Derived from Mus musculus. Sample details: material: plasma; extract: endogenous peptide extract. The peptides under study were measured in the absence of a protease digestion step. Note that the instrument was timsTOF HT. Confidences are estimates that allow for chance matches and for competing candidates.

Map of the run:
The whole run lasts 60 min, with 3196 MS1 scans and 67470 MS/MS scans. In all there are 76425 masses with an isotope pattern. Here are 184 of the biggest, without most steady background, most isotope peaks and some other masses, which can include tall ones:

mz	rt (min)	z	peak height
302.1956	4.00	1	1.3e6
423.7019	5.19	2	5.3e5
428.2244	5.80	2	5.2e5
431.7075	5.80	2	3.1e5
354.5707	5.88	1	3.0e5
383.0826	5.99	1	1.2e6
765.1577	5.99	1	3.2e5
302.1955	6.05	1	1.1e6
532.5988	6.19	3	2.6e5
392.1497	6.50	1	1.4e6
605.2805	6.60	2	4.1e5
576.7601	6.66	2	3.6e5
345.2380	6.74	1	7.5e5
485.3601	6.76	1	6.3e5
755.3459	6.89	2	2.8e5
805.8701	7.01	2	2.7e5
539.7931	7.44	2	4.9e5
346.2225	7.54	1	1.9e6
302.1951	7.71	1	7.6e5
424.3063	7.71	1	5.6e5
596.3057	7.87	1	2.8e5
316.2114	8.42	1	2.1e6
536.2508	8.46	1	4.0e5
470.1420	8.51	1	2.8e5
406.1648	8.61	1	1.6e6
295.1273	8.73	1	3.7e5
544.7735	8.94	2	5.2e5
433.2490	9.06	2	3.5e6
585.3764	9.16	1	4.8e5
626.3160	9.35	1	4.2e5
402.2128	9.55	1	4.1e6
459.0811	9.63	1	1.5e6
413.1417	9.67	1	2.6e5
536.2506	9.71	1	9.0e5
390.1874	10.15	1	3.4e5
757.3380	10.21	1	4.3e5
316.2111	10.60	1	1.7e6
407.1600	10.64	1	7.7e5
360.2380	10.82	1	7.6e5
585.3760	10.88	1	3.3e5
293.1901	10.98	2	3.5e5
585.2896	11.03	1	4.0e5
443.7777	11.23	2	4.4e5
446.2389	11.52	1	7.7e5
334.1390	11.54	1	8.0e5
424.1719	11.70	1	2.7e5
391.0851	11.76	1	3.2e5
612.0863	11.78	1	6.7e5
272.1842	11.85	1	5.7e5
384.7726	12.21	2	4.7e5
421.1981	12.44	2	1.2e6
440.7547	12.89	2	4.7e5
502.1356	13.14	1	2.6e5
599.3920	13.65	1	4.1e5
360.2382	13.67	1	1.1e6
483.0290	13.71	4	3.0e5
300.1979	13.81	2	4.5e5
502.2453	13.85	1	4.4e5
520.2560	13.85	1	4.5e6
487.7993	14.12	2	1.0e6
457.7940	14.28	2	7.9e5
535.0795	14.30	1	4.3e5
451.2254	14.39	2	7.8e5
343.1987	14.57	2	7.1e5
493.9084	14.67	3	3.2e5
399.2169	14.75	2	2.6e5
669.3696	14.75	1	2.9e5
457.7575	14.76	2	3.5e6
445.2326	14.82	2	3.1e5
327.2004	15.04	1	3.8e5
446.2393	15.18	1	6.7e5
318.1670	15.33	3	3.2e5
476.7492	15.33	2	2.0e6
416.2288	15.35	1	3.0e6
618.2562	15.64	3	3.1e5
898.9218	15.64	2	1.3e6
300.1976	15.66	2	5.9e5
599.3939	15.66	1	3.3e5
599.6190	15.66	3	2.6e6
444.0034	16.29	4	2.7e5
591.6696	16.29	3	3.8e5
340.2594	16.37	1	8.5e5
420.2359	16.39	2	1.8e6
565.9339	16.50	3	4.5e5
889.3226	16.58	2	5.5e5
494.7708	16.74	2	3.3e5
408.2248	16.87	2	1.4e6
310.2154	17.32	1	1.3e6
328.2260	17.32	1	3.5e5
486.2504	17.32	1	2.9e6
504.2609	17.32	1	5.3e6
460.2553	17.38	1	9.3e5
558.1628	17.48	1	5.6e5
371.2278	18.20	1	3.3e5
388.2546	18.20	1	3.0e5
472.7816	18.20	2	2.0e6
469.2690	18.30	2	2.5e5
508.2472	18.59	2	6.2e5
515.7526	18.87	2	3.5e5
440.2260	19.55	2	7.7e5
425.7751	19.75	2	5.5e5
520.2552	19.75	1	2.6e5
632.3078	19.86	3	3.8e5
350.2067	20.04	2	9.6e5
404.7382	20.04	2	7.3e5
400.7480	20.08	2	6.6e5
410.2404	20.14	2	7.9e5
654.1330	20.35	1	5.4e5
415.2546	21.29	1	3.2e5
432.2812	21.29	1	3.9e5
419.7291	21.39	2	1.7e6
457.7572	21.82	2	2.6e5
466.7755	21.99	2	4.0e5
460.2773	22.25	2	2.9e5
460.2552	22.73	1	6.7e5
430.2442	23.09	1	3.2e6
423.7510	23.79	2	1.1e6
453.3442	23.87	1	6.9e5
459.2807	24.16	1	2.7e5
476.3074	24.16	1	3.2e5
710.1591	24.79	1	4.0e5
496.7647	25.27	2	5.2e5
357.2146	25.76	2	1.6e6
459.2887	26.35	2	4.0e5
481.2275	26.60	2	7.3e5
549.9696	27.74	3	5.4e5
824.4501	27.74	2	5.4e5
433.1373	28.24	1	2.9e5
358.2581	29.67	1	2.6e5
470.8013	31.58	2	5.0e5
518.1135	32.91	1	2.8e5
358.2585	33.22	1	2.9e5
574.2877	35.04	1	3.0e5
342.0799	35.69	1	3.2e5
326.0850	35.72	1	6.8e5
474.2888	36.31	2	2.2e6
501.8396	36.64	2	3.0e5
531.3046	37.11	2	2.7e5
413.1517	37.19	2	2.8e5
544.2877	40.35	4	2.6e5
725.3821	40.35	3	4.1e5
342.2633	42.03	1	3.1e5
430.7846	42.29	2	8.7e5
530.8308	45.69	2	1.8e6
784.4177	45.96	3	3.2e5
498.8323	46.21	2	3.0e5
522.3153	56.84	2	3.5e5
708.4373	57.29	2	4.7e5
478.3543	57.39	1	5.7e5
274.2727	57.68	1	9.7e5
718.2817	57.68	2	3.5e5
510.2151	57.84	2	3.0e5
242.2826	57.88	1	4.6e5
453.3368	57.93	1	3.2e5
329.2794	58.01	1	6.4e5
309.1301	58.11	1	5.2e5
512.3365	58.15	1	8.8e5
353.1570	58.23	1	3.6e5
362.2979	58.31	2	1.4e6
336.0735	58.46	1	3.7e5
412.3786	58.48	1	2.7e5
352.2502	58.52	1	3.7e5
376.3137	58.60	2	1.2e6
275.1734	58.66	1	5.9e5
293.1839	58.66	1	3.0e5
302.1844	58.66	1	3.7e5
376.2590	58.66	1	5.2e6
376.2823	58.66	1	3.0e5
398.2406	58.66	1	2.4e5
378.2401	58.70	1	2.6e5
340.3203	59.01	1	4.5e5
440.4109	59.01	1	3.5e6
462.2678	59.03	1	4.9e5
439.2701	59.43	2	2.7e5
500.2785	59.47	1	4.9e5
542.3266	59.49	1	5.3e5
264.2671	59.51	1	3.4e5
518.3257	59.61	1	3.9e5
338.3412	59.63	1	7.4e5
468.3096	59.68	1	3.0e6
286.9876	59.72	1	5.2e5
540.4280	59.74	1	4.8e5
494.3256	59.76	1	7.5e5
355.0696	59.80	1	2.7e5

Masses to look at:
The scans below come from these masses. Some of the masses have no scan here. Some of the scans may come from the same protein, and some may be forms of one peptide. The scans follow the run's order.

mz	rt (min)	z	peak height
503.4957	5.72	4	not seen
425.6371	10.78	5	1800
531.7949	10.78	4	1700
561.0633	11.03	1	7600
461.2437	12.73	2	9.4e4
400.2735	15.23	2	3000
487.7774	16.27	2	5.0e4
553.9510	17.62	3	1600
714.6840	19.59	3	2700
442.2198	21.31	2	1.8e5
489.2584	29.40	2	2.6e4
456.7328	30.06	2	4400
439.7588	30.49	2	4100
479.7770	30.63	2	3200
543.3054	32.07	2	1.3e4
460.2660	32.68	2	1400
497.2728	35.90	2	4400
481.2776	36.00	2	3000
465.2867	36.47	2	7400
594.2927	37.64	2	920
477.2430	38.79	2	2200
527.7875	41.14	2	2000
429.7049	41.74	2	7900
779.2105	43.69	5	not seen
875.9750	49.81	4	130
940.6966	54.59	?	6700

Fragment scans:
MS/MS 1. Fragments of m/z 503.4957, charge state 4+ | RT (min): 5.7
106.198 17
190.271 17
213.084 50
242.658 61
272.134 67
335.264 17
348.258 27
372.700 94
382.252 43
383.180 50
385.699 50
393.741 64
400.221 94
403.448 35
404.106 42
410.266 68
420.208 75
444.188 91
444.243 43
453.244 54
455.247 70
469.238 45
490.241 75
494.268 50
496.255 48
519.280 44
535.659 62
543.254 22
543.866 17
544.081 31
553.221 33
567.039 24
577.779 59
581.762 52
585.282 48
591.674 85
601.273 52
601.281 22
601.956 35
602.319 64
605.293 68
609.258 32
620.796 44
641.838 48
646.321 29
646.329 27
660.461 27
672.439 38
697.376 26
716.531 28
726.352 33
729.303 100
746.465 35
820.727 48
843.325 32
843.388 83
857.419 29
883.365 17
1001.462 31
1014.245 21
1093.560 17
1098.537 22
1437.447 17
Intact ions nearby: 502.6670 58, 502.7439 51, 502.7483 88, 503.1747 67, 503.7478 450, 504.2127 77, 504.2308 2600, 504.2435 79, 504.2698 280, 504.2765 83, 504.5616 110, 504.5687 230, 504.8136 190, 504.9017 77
Candidate peptides:
1) DRGDVGEKGPEGAPGKDGGRG 0.90
Protein: Collagen alpha-1(II) chain (Col2a1, P28481)
Peak assignments:
ion	m/z
b7	729.303
b4	444.188
b8-H2O++	420.208
y16+++	490.241
b2	272.134
y13++	577.779
y14++	641.838
y8-NH3	726.352
b8	857.419
y7	646.329
b5	543.254

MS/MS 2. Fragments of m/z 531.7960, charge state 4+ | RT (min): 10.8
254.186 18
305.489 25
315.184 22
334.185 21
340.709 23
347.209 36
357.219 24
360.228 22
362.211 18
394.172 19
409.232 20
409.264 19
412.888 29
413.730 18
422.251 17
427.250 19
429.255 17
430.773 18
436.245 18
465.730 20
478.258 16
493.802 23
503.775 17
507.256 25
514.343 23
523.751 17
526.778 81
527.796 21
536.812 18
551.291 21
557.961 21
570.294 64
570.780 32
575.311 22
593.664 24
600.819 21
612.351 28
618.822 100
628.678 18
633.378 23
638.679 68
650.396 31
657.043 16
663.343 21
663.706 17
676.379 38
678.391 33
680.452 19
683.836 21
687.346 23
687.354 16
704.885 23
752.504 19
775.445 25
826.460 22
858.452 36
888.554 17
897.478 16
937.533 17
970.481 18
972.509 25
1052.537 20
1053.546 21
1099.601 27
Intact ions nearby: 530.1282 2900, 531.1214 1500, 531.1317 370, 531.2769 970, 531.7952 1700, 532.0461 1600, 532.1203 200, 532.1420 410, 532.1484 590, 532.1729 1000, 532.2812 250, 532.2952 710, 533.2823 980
Candidate peptides:
1) PLAKDLLHPSPEEEKRKH 0.99
Protein: Small ribosomal subunit protein eS27 (Rps27, Q6ZWU9)
Peak assignments:
ion	m/z
y10++	618.822
y8++	526.778
y16+++	638.679
y9++	570.294
y17+++	676.379
y10+++	412.888
y11++	687.346
y6	826.460
b10-H2O++	527.796
y8 13C	1053.546
y8	1052.537
a3	254.186
y6++	413.730
b10++	536.812
b17+++	657.043
y7++	478.258

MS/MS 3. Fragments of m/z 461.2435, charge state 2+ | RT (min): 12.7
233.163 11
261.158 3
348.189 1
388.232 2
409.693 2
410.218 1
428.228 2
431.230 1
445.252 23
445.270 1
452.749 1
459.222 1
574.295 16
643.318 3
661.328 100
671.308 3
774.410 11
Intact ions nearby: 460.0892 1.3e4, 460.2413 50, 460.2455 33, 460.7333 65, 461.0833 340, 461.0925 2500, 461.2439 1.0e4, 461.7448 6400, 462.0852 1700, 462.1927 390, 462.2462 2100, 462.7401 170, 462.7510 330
Candidate peptides:
1) FLSEGGGVR 0.90
Protein: Fibrinogen alpha chain (Fga, E9PV24)
Peak assignments:
ion	m/z
y7	661.328
y5	445.252
y6	574.295
y8	774.410
a2	233.163
b2	261.158
y7-H2O	643.318
y5-NH3	428.228
y4	388.232
b4-H2O	459.222
b3	348.189

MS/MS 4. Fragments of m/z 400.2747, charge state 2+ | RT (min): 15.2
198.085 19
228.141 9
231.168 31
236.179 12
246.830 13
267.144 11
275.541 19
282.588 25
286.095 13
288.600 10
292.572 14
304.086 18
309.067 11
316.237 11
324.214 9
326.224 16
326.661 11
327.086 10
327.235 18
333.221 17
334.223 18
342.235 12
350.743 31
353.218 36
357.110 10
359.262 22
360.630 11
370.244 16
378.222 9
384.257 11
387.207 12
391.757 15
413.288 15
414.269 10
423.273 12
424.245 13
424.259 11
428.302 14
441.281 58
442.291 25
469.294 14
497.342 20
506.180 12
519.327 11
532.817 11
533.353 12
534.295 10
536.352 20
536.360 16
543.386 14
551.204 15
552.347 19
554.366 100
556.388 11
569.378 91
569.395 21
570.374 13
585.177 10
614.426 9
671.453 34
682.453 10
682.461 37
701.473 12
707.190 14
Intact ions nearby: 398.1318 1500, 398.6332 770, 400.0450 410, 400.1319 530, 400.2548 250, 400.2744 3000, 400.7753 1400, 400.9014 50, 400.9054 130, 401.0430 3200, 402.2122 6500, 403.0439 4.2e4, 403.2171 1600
Candidate peptides:
1) KGALAKLV 0.98
Protein: Large ribosomal subunit protein eL8 (Rpl7a, P12970)
Peak assignments:
ion	m/z
b6	569.378
b5	441.281
b7	682.461
b4-NH3	353.218
y7	671.453
y2	231.168
y3	359.262
b6-NH3	552.347
b7-NH3++	333.221
b4	370.244
precursor-NH3++	391.757
a5	413.288
y5	543.386
b5-H2O	423.273
y3-NH3	342.235
int ALAK	384.257
b5-NH3	424.259
y6	614.426

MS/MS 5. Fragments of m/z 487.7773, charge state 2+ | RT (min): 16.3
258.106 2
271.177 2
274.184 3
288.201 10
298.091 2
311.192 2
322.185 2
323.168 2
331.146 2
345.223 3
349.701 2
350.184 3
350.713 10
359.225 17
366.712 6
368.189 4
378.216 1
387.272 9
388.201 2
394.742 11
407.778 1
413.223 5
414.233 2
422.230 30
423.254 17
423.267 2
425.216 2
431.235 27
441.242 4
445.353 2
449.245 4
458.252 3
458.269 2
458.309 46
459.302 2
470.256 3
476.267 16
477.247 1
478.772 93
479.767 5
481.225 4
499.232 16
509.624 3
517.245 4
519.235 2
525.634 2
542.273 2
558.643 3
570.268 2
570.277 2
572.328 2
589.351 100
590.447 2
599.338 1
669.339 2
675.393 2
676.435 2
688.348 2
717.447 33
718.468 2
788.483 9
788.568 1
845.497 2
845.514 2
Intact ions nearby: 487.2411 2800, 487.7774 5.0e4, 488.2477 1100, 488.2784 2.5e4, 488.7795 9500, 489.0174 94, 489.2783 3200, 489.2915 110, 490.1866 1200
Candidate peptides:
1) EGAKMAVRL 0.99
Protein: Junction plakoglobin (Jup, Q02257) (or a close relative)
Peak assignments:
ion	m/z
y5	589.351
precursor-H2O++	478.772
y4	458.309
y6	717.447
b8++	422.230
y6++	359.225
y8++	423.254
b5-H2O	499.232
y7++	394.742
y6-NH3++	350.713
y2	288.201
y7	788.483
y3	387.272
b8-H2O++	413.223
b5	517.245
b4-H2O	368.189
int MAVR	458.252
y5-NH3	572.328
b6-H2O	570.268
b7-H2O	669.339
y8	845.497
b3	258.106
int GAKM	388.201
y2-NH3	271.177

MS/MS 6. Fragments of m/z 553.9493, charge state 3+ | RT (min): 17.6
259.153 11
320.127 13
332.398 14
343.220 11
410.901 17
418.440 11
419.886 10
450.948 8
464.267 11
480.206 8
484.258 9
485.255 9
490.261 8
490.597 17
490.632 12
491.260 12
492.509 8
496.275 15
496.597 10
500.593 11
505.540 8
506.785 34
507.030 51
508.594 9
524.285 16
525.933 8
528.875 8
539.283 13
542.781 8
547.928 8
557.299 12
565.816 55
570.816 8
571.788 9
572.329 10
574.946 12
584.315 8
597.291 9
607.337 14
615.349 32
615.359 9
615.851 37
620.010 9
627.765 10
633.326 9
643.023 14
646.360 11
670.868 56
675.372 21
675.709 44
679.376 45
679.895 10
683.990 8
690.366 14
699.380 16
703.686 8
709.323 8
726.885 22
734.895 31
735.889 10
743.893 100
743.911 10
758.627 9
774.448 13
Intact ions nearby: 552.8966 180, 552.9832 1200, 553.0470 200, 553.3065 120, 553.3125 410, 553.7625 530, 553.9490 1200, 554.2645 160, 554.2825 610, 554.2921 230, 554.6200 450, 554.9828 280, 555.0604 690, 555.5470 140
Candidate peptides:
1) [Acetyl]-MEQVNELKEKGNKA 0.99
Protein: Stress-induced-phosphoprotein 1 (Stip1, Q60864)
Peak assignments:
ion	m/z
y13++	743.893
y12-NH3++	670.868
y10++	565.816
y12++	679.376
y11++ 13C	615.851
y11++	615.349
y13-H2O++	734.895
y7	774.448
y10-NH3++	557.299
y6	646.360
y5++	259.153

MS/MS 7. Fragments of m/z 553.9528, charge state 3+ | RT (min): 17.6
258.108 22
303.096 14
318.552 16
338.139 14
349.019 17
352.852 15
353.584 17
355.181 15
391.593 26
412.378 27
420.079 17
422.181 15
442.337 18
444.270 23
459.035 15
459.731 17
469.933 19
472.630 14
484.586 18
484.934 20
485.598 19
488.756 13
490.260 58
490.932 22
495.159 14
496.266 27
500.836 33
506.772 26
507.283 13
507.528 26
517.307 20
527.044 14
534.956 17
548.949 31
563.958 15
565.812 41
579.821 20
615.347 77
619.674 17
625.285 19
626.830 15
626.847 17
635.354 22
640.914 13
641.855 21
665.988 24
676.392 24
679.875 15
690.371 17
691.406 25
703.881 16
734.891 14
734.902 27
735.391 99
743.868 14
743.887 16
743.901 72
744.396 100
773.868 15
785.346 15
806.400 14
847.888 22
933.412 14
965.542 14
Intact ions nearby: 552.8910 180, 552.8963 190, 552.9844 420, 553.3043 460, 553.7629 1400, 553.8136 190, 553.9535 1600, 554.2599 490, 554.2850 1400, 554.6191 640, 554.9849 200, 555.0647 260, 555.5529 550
The same precursor as scan 6 and at about the same time. Shared peaks include that scan's y10++, y11++ and y13++.
Candidate peptides:
1) [Acetyl]-MEQVNELKEKGNKA 0.90
Protein: Stress-induced-phosphoprotein 1 (Stip1, Q60864)
Peak assignments:
ion	m/z
y13++ 13C	744.396
y13-NH3++	735.391
y11++	615.347
y13++	743.901
y10++	565.812
y13+++	496.266
y8++	444.270
y5	517.307
b2	303.096
y13-H2O++	734.891

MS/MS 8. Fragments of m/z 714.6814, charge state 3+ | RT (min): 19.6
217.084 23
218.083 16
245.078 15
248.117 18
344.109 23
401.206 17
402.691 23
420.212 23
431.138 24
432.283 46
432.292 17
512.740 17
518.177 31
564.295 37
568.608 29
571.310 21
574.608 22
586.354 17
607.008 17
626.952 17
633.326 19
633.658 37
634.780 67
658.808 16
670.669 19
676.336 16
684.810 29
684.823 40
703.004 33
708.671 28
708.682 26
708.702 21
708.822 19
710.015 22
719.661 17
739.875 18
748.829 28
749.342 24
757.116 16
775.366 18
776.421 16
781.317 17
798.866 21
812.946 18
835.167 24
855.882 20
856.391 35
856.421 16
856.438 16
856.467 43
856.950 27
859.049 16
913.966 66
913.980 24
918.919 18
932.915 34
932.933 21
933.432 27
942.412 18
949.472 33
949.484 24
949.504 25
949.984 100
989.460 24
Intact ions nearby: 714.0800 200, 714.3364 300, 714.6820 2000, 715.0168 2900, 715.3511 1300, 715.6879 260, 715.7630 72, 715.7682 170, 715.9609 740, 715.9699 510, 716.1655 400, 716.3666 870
Candidate peptides:
1) DEADSTLRQHDVEVDATLK 0.90
Protein: Collagen alpha-1(II) chain (Col2a1, P28481)
Peak assignments:
ion	m/z
b11++	634.780
y16++	913.966
y4	432.283
y15++	856.467
y17+++ 13C	633.658
b15++ 13C	856.391
b17-H2O++	932.915
b5	518.177
b13++	748.829
precursor-H2O+++	708.682
b18-H2O++	989.460
b4	431.138
y17++	949.484
a2	217.084
b15++	855.882
y17+++	633.326
y14++	812.946
int DATL	401.206
b2	245.078

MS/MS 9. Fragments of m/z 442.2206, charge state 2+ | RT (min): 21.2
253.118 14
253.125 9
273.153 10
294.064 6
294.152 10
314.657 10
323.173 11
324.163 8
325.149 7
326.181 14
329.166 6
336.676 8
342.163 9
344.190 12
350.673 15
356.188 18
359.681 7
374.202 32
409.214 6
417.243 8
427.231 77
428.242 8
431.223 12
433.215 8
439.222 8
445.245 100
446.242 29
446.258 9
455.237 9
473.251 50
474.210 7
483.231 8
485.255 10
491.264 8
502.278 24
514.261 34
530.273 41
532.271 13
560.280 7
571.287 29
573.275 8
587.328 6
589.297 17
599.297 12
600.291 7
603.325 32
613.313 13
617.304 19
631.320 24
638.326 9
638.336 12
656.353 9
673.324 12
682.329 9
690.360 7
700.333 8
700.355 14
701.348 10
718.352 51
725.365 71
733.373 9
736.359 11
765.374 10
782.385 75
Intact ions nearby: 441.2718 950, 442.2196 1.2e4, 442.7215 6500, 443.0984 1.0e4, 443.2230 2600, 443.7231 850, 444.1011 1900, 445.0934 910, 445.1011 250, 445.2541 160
Candidate peptides:
1) TGSKAWSF 0.99
Protein: NAD kinase 2, mitochondrial (Nadk2, Q8C5H8)
Peak assignments:
ion	m/z
b5	445.245
b5-H2O	427.231
y7	782.385
y6	725.365
b7	718.352
int SKAW	473.251
a6	603.325
b4	374.202
b6	631.320
b4-H2O	356.188
b7-H2O++	350.673
y2	253.118
b6-H2O	613.313
y5	638.326
a5	417.243
b7-H2O	700.333
precursor-H2O++	433.215
b7++	359.681
a7	690.360

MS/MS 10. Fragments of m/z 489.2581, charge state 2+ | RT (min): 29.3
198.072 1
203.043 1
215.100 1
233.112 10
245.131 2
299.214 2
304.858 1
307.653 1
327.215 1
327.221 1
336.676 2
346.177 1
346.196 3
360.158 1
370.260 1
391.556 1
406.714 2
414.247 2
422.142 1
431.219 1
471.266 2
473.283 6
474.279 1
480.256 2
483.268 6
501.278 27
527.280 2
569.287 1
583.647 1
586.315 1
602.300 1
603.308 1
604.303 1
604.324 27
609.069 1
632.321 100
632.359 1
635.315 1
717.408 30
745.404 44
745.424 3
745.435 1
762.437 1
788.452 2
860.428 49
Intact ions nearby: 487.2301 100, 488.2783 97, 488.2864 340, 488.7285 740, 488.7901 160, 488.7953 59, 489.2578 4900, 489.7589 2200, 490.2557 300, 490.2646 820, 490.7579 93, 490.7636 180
Candidate peptides:
1) RGISSMLDV 0.99
Protein: Ras suppressor protein 1 (Rsu1, Q01730)
Peak assignments:
ion	m/z
b6	632.321
b8	860.428
b7	745.404
a7	717.408
a6	604.324
b5	501.278
y2	233.112
b5-H2O	483.268
a5	473.283
y3	346.196
b4	414.247
int ML	245.131
a3	299.214
precursor-H2O++	480.256
b6-H2O++	307.653
y2-H2O	215.100
b3	327.215
int MLD	360.158

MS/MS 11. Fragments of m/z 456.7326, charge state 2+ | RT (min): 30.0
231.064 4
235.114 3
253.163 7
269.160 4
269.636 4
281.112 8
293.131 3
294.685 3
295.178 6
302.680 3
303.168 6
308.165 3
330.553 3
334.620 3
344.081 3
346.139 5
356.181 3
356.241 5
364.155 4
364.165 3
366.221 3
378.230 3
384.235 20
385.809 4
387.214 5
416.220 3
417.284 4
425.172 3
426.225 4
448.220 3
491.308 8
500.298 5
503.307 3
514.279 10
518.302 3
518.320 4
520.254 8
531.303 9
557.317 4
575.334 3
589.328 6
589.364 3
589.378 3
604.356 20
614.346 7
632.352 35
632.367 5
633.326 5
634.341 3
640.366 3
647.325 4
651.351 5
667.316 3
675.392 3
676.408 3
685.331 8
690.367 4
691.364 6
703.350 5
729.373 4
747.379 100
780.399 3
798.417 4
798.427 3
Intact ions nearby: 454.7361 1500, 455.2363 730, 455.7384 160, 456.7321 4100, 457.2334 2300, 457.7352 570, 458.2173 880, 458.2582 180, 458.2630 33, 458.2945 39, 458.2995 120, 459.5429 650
Candidate peptides:
1) GGLRFTDF 0.99
Protein: Arylsulfatase A (Arsa, P50428)
Peak assignments:
ion	m/z
b7	747.379
b6	632.352
b4	384.235
a6	604.356
b5-NH3	514.279
b5	531.303
y2	281.112
int RFTD	520.254
y5	685.331
b6-H2O	614.346
a4	356.241
b7-H2O	729.373
y6	798.417
y6-H2O	780.399
y5-H2O	667.316
precursor-NH3++	448.220
b6-NH3++	308.165
b4-H2O	366.221
a5	503.307

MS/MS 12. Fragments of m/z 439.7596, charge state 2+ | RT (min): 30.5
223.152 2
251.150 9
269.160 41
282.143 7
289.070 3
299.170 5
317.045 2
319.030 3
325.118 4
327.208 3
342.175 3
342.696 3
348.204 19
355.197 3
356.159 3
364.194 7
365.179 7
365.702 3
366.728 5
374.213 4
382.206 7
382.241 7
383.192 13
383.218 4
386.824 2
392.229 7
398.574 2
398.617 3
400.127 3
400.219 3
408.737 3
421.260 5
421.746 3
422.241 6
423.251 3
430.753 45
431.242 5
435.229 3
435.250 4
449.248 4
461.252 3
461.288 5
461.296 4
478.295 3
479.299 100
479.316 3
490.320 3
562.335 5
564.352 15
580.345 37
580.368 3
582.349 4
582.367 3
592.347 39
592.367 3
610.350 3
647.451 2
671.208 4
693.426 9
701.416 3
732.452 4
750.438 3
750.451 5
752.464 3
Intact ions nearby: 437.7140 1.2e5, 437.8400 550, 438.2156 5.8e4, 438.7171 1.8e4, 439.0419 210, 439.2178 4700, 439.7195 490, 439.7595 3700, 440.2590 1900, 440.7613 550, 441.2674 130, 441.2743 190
Candidate peptides:
1) QGLTPLHL 0.99
Protein: 85/88 kDa calcium-independent phospholipase A2 (Pla2g6, P97819)
Peak assignments:
ion	m/z
y4	479.299
precursor-H2O++	430.753
y2	269.160
b6-H2O	592.347
y5	580.345
int PLH	348.204
b4-NH3	383.192
y2-H2O	251.150
y6	693.426
y3	382.241
b3-NH3	282.143
b4-H2O	382.206
precursor-NH3++	431.242
y7	750.451
y4-H2O	461.288
y5-H2O	562.335
y7-H2O++	366.728
b3	299.170
b7++	374.213
int TPLH	449.248
b7-NH3++	365.702
b4	400.219
b6	610.350

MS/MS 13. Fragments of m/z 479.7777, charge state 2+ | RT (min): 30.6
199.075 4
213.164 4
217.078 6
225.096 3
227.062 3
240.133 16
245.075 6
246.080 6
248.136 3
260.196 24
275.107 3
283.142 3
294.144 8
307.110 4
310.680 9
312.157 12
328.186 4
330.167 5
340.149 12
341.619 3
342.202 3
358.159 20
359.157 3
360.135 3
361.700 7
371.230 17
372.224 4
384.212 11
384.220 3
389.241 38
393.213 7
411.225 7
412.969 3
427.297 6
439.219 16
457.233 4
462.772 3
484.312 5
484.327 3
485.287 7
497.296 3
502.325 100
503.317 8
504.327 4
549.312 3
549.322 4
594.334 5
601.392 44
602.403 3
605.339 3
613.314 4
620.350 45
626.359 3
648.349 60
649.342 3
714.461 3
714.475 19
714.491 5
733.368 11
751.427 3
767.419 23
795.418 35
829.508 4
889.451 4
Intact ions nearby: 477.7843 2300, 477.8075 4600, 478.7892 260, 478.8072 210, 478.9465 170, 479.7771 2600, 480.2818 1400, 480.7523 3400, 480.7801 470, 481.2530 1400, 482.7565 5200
Candidate peptides:
1) EDLVLEKL 0.99
Protein: Protein Daple (Ccdc88c, Q6VGS5)
Peak assignments:
ion	m/z
y4	502.325
y5	601.392
y3	389.241
y2	260.196
b3	358.159
y6	714.475
y3-H2O	371.230
b4-H2O	439.219
b3-H2O	340.149
a2	217.078
b2	245.075
a3	330.167
y4-H2O	484.312
int DLV	328.186
b4	457.233
y7	829.508
b2-H2O	227.062
int VLE	342.202

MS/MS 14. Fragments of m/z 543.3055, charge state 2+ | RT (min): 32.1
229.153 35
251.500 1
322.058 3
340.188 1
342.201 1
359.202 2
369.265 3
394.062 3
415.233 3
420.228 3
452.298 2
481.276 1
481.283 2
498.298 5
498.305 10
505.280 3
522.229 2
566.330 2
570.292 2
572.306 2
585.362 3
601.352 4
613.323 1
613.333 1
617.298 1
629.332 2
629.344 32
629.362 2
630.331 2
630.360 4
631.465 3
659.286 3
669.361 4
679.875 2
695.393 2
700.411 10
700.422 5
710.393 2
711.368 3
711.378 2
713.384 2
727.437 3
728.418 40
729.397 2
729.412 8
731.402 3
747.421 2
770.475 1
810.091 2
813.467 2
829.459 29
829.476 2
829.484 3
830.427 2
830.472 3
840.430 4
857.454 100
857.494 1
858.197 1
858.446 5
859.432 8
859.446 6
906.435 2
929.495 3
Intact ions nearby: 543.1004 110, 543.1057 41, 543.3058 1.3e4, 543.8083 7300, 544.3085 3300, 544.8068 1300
Candidate peptides:
1) RVLEMVEPL 0.98
Protein: Apolipoprotein C-IV (Apoc4, Q61268)
Peak assignments:
ion	m/z
b7	857.454
b6	728.418
y2	229.153
b5	629.344
a7	829.459
b4	498.305
a6	700.422
b7-NH3	840.430
a5	601.352
b3	369.265
b7-H2O++	420.228
y8	929.495
b6-H2O	710.393
y5-H2O	570.292
y7	830.427
b6-NH3	711.378
y3-H2O	340.188
b4-NH3	481.276
int VLE	342.201

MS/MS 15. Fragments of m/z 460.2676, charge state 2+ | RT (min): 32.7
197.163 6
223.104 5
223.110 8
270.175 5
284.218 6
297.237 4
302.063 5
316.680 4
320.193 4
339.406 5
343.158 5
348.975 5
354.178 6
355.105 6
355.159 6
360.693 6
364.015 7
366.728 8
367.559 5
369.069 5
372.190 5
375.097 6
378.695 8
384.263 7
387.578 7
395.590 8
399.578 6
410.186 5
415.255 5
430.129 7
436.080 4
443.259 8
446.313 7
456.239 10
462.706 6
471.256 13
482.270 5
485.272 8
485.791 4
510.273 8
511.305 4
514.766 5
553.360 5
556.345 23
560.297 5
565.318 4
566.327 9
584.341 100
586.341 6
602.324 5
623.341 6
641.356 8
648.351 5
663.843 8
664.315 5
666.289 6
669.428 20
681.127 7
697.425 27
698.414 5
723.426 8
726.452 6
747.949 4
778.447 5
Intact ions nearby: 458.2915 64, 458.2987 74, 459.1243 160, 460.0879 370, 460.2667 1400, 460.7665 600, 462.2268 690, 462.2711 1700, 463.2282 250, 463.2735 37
Candidate peptides:
1) GGEKVLIGF 0.80
2) anything else 0.20
Protein: DNA (cytosine-5)-methyltransferase 1 (Dnmt1, P13864), if the peptide is right
Peak assignments:
ion	m/z
b6	584.341
b7	697.425
a6	556.345
a7	669.428
b5	471.256
b6-H2O	566.327
a5	443.259
y2	223.110
b4-H2O	354.178
b4-NH3	355.159
b4	372.190

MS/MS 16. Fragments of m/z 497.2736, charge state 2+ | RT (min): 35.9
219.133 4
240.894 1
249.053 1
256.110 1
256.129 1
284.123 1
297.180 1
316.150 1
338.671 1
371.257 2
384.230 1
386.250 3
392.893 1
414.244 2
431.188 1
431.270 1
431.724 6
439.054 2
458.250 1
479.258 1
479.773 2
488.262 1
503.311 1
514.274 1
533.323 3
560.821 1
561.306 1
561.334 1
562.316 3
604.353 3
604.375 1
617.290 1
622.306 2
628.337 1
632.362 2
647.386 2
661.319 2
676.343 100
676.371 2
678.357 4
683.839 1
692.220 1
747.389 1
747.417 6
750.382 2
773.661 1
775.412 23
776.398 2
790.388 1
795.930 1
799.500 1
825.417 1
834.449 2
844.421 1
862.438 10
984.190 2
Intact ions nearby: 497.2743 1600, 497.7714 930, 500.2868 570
Candidate peptides:
1) RGLSFDVSL 0.98
Protein: Polymeric immunoglobulin receptor (Pigr, O70570)
Peak assignments:
ion	m/z
b6	676.343
b7	775.412
b8	862.438
b8++	431.724
a7	747.417
y2	219.133
a4	386.250
b4	414.244
a8	834.449
b6++	338.671
precursor-H2O++	488.262
b8-H2O	844.421
b5	561.306

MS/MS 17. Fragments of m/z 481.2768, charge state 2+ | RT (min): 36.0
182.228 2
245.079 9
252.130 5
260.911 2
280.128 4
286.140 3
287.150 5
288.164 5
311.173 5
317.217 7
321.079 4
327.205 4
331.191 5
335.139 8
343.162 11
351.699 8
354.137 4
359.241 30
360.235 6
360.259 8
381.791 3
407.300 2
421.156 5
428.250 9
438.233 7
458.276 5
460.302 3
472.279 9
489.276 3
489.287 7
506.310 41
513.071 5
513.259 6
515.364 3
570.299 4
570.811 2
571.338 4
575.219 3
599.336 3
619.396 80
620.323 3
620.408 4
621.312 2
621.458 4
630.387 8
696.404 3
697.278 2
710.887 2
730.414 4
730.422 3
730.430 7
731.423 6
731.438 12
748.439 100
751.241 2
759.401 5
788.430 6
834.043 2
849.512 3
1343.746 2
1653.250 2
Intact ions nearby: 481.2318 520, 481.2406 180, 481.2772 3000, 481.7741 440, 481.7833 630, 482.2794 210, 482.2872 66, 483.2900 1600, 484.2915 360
Candidate peptides:
1) GGVELFRAL 0.99
Protein: Nuclear receptor ROR-gamma (Rorc, P51450)
Peak assignments:
ion	m/z
y6	748.439
y5	619.396
y4	506.310
y3	359.241
b4	343.162
b5-H2O	438.233
y4-NH3	489.287
int GVE	286.140
y6-H2O	730.422

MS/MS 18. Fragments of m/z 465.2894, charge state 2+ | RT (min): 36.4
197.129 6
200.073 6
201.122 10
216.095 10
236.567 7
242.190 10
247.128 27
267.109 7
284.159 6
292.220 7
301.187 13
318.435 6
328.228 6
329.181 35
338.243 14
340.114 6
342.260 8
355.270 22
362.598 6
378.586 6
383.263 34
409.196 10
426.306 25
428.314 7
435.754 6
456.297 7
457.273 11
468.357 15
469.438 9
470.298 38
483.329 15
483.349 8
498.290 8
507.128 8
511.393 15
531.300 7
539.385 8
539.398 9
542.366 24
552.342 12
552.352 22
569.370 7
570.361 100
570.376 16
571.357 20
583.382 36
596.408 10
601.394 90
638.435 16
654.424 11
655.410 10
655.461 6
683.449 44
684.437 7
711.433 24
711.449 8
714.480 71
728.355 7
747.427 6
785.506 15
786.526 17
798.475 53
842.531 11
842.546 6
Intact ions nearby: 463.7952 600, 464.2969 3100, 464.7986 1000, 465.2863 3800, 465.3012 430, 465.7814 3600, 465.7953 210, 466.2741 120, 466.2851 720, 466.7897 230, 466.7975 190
Candidate peptides:
1) SGAIKILDL 0.99
Protein: WD repeat-containing protein 53 (Wdr53, Q9DB94)
Peak assignments:
ion	m/z
b6	570.361
y5	601.394
y6	714.480
b8	798.475
b7	683.449
int KILD	470.298
y5-H2O	583.382
b4	329.181
y2	247.128
int AIKI	426.306
a6	542.366
int IKI	355.270
b6-H2O	552.352
y7	785.506
a4	301.187
b5	457.273
y8	842.531
b3	216.095

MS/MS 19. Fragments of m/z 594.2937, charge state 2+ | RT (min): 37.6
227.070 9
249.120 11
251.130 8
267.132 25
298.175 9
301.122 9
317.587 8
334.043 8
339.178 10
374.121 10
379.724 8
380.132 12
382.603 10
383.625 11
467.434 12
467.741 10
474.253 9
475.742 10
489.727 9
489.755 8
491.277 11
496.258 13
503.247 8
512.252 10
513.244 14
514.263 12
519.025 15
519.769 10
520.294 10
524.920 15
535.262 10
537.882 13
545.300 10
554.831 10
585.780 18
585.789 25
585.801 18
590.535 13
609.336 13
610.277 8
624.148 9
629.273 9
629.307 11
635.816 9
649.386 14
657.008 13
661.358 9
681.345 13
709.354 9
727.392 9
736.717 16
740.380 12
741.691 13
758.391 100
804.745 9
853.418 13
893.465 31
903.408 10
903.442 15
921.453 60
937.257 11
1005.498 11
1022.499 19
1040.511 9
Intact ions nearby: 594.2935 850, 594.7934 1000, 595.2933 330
Candidate peptides:
1) EDIRLMYTF 0.99
Protein: Isoleucine--tRNA ligase, cytoplasmic (Iars1, Q8BU30)
Peak assignments:
ion	m/z
b6	758.391
b7	921.453
y2	267.132
b8	1022.499
precursor-NH3++	585.780
b7-H2O	903.442
b4-H2O	496.258
b5-H2O	609.336
b4	514.263
b6-H2O	740.380

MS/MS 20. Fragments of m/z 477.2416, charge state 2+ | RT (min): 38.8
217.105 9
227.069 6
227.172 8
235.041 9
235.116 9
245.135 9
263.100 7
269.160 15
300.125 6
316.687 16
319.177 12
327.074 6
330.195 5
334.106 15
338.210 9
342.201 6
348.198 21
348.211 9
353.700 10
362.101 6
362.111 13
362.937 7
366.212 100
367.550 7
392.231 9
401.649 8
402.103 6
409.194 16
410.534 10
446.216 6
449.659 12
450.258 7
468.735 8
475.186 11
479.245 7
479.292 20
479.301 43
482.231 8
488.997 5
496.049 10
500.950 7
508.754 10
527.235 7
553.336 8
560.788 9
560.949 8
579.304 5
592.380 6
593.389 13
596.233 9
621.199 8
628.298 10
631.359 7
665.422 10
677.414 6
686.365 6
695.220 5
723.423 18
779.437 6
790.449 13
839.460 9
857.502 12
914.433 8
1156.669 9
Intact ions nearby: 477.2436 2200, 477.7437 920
Candidate peptides:
1) DDMLLPHL 0.95
Protein: ATP-binding cassette sub-family G member 1 (Abcg1, Q64343) (or a close relative)
Peak assignments:
ion	m/z
y3	366.212
y4	479.301
y6	723.423
y2	269.160
a3	334.106
b4	475.186
b3	362.101
y5	592.380

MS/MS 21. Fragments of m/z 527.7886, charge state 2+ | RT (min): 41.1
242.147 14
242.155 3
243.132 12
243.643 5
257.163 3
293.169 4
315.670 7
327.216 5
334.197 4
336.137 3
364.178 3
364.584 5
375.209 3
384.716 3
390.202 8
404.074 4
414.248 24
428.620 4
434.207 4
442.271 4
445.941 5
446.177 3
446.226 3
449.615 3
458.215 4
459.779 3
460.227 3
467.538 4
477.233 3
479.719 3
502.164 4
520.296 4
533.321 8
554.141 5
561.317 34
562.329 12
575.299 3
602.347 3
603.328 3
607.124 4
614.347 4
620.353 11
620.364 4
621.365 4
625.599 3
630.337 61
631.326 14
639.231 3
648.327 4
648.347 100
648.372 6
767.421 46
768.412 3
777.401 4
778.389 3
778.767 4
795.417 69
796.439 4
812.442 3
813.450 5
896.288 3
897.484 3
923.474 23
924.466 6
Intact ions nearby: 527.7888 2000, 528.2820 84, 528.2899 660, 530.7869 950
Candidate peptides:
1) RGLSFSFQL 0.98
Protein: Phagosome assembly factor 1 (Phaf1, Q922R1)
Peak assignments:
ion	m/z
b6	648.347
b7	795.417
b6-H2O	630.337
a7	767.421
b5	561.317
b4	414.248
b8	923.474
b6-NH3	631.326
y2-NH3	243.132
a6	620.353
a5	533.321
y3-NH3	390.202
b6-H2O++	315.670
b3	327.216
b7-H2O	777.401
b7-NH3	778.389
y4-NH3	477.233

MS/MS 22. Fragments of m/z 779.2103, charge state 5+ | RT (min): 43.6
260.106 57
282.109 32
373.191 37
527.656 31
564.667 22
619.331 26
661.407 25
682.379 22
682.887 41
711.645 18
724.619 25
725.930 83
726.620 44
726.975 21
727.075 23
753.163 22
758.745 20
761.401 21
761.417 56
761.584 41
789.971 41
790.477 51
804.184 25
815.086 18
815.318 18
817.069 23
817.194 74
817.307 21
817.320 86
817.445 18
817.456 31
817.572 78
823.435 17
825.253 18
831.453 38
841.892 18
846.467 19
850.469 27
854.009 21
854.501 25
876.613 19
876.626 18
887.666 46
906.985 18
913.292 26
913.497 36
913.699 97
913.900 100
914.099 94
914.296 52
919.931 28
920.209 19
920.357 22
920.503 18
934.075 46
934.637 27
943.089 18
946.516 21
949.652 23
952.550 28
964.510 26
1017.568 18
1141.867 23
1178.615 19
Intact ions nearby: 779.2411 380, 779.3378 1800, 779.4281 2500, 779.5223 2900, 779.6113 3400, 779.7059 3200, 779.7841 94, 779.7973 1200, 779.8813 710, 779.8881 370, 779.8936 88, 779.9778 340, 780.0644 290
Candidate peptides: unknown

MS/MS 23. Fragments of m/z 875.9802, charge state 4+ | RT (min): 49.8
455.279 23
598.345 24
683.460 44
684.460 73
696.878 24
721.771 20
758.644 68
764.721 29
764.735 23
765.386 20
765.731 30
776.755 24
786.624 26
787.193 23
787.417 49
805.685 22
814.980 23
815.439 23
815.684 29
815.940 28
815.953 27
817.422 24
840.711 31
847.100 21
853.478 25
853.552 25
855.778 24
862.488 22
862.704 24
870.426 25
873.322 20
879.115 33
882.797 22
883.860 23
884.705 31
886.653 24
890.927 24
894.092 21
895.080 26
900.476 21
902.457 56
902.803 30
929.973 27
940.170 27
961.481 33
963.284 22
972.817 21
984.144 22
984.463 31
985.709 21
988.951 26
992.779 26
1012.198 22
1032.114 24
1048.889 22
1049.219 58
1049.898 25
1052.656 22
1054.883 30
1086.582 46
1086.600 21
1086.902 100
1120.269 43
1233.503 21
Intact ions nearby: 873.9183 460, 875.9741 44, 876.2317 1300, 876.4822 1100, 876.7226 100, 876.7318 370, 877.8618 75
Candidate peptides: none found

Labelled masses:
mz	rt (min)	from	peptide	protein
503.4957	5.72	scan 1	DRGDVGEKGPEGAPGKDGGRG	Col2a1
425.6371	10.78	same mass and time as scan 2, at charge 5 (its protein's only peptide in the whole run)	PLAKDLLHPSPEEEKRKH	Rps27 (rests on one peptide)
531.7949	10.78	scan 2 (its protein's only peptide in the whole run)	PLAKDLLHPSPEEEKRKH	Rps27 (rests on one peptide)
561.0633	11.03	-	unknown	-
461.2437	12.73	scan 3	FLSEGGGVR	Fga
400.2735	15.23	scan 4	KGALAKLV	Rpl7a
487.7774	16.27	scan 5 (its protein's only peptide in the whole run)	EGAKMAVRL	Jup (or a close relative) (rests on one peptide)
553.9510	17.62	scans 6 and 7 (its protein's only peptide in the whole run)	[Acetyl]-MEQVNELKEKGNKA	Stip1 (rests on one peptide)
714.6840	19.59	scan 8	DEADSTLRQHDVEVDATLK	Col2a1
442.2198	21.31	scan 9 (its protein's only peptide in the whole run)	TGSKAWSF	Nadk2 (rests on one peptide)
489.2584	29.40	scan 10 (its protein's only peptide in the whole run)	RGISSMLDV	Rsu1 (rests on one peptide)
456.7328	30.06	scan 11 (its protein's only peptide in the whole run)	GGLRFTDF	Arsa (rests on one peptide)
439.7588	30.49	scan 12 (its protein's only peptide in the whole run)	QGLTPLHL	Pla2g6 (rests on one peptide)
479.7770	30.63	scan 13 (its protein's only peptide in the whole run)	EDLVLEKL	Ccdc88c (rests on one peptide)
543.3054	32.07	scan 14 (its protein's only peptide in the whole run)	RVLEMVEPL	Apoc4 (rests on one peptide)
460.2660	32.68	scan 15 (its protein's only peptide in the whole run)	GGEKVLIGF (uncertain)	Dnmt1, if the peptide is right (rests on one peptide)
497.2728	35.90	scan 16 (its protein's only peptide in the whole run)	RGLSFDVSL	Pigr (rests on one peptide)
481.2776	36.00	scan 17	GGVELFRAL	Rorc
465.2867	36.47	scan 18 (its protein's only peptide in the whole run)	SGAIKILDL	Wdr53 (rests on one peptide)
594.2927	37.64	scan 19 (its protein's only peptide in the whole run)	EDIRLMYTF	Iars1 (rests on one peptide)
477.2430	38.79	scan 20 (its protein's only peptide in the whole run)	DDMLLPHL	Abcg1 (or a close relative) (rests on one peptide)
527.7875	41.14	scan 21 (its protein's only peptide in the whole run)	RGLSFSFQL	Phaf1 (rests on one peptide)
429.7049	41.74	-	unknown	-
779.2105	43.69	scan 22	unknown	-
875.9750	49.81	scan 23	unknown	-
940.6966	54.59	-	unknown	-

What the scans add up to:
- Scans 1 and 8: 2 peptides of Collagen alpha-1(II) chain (Col2a1, P28481). These scans cover residues 766-786 and 1242-1260 of its 1487 residues.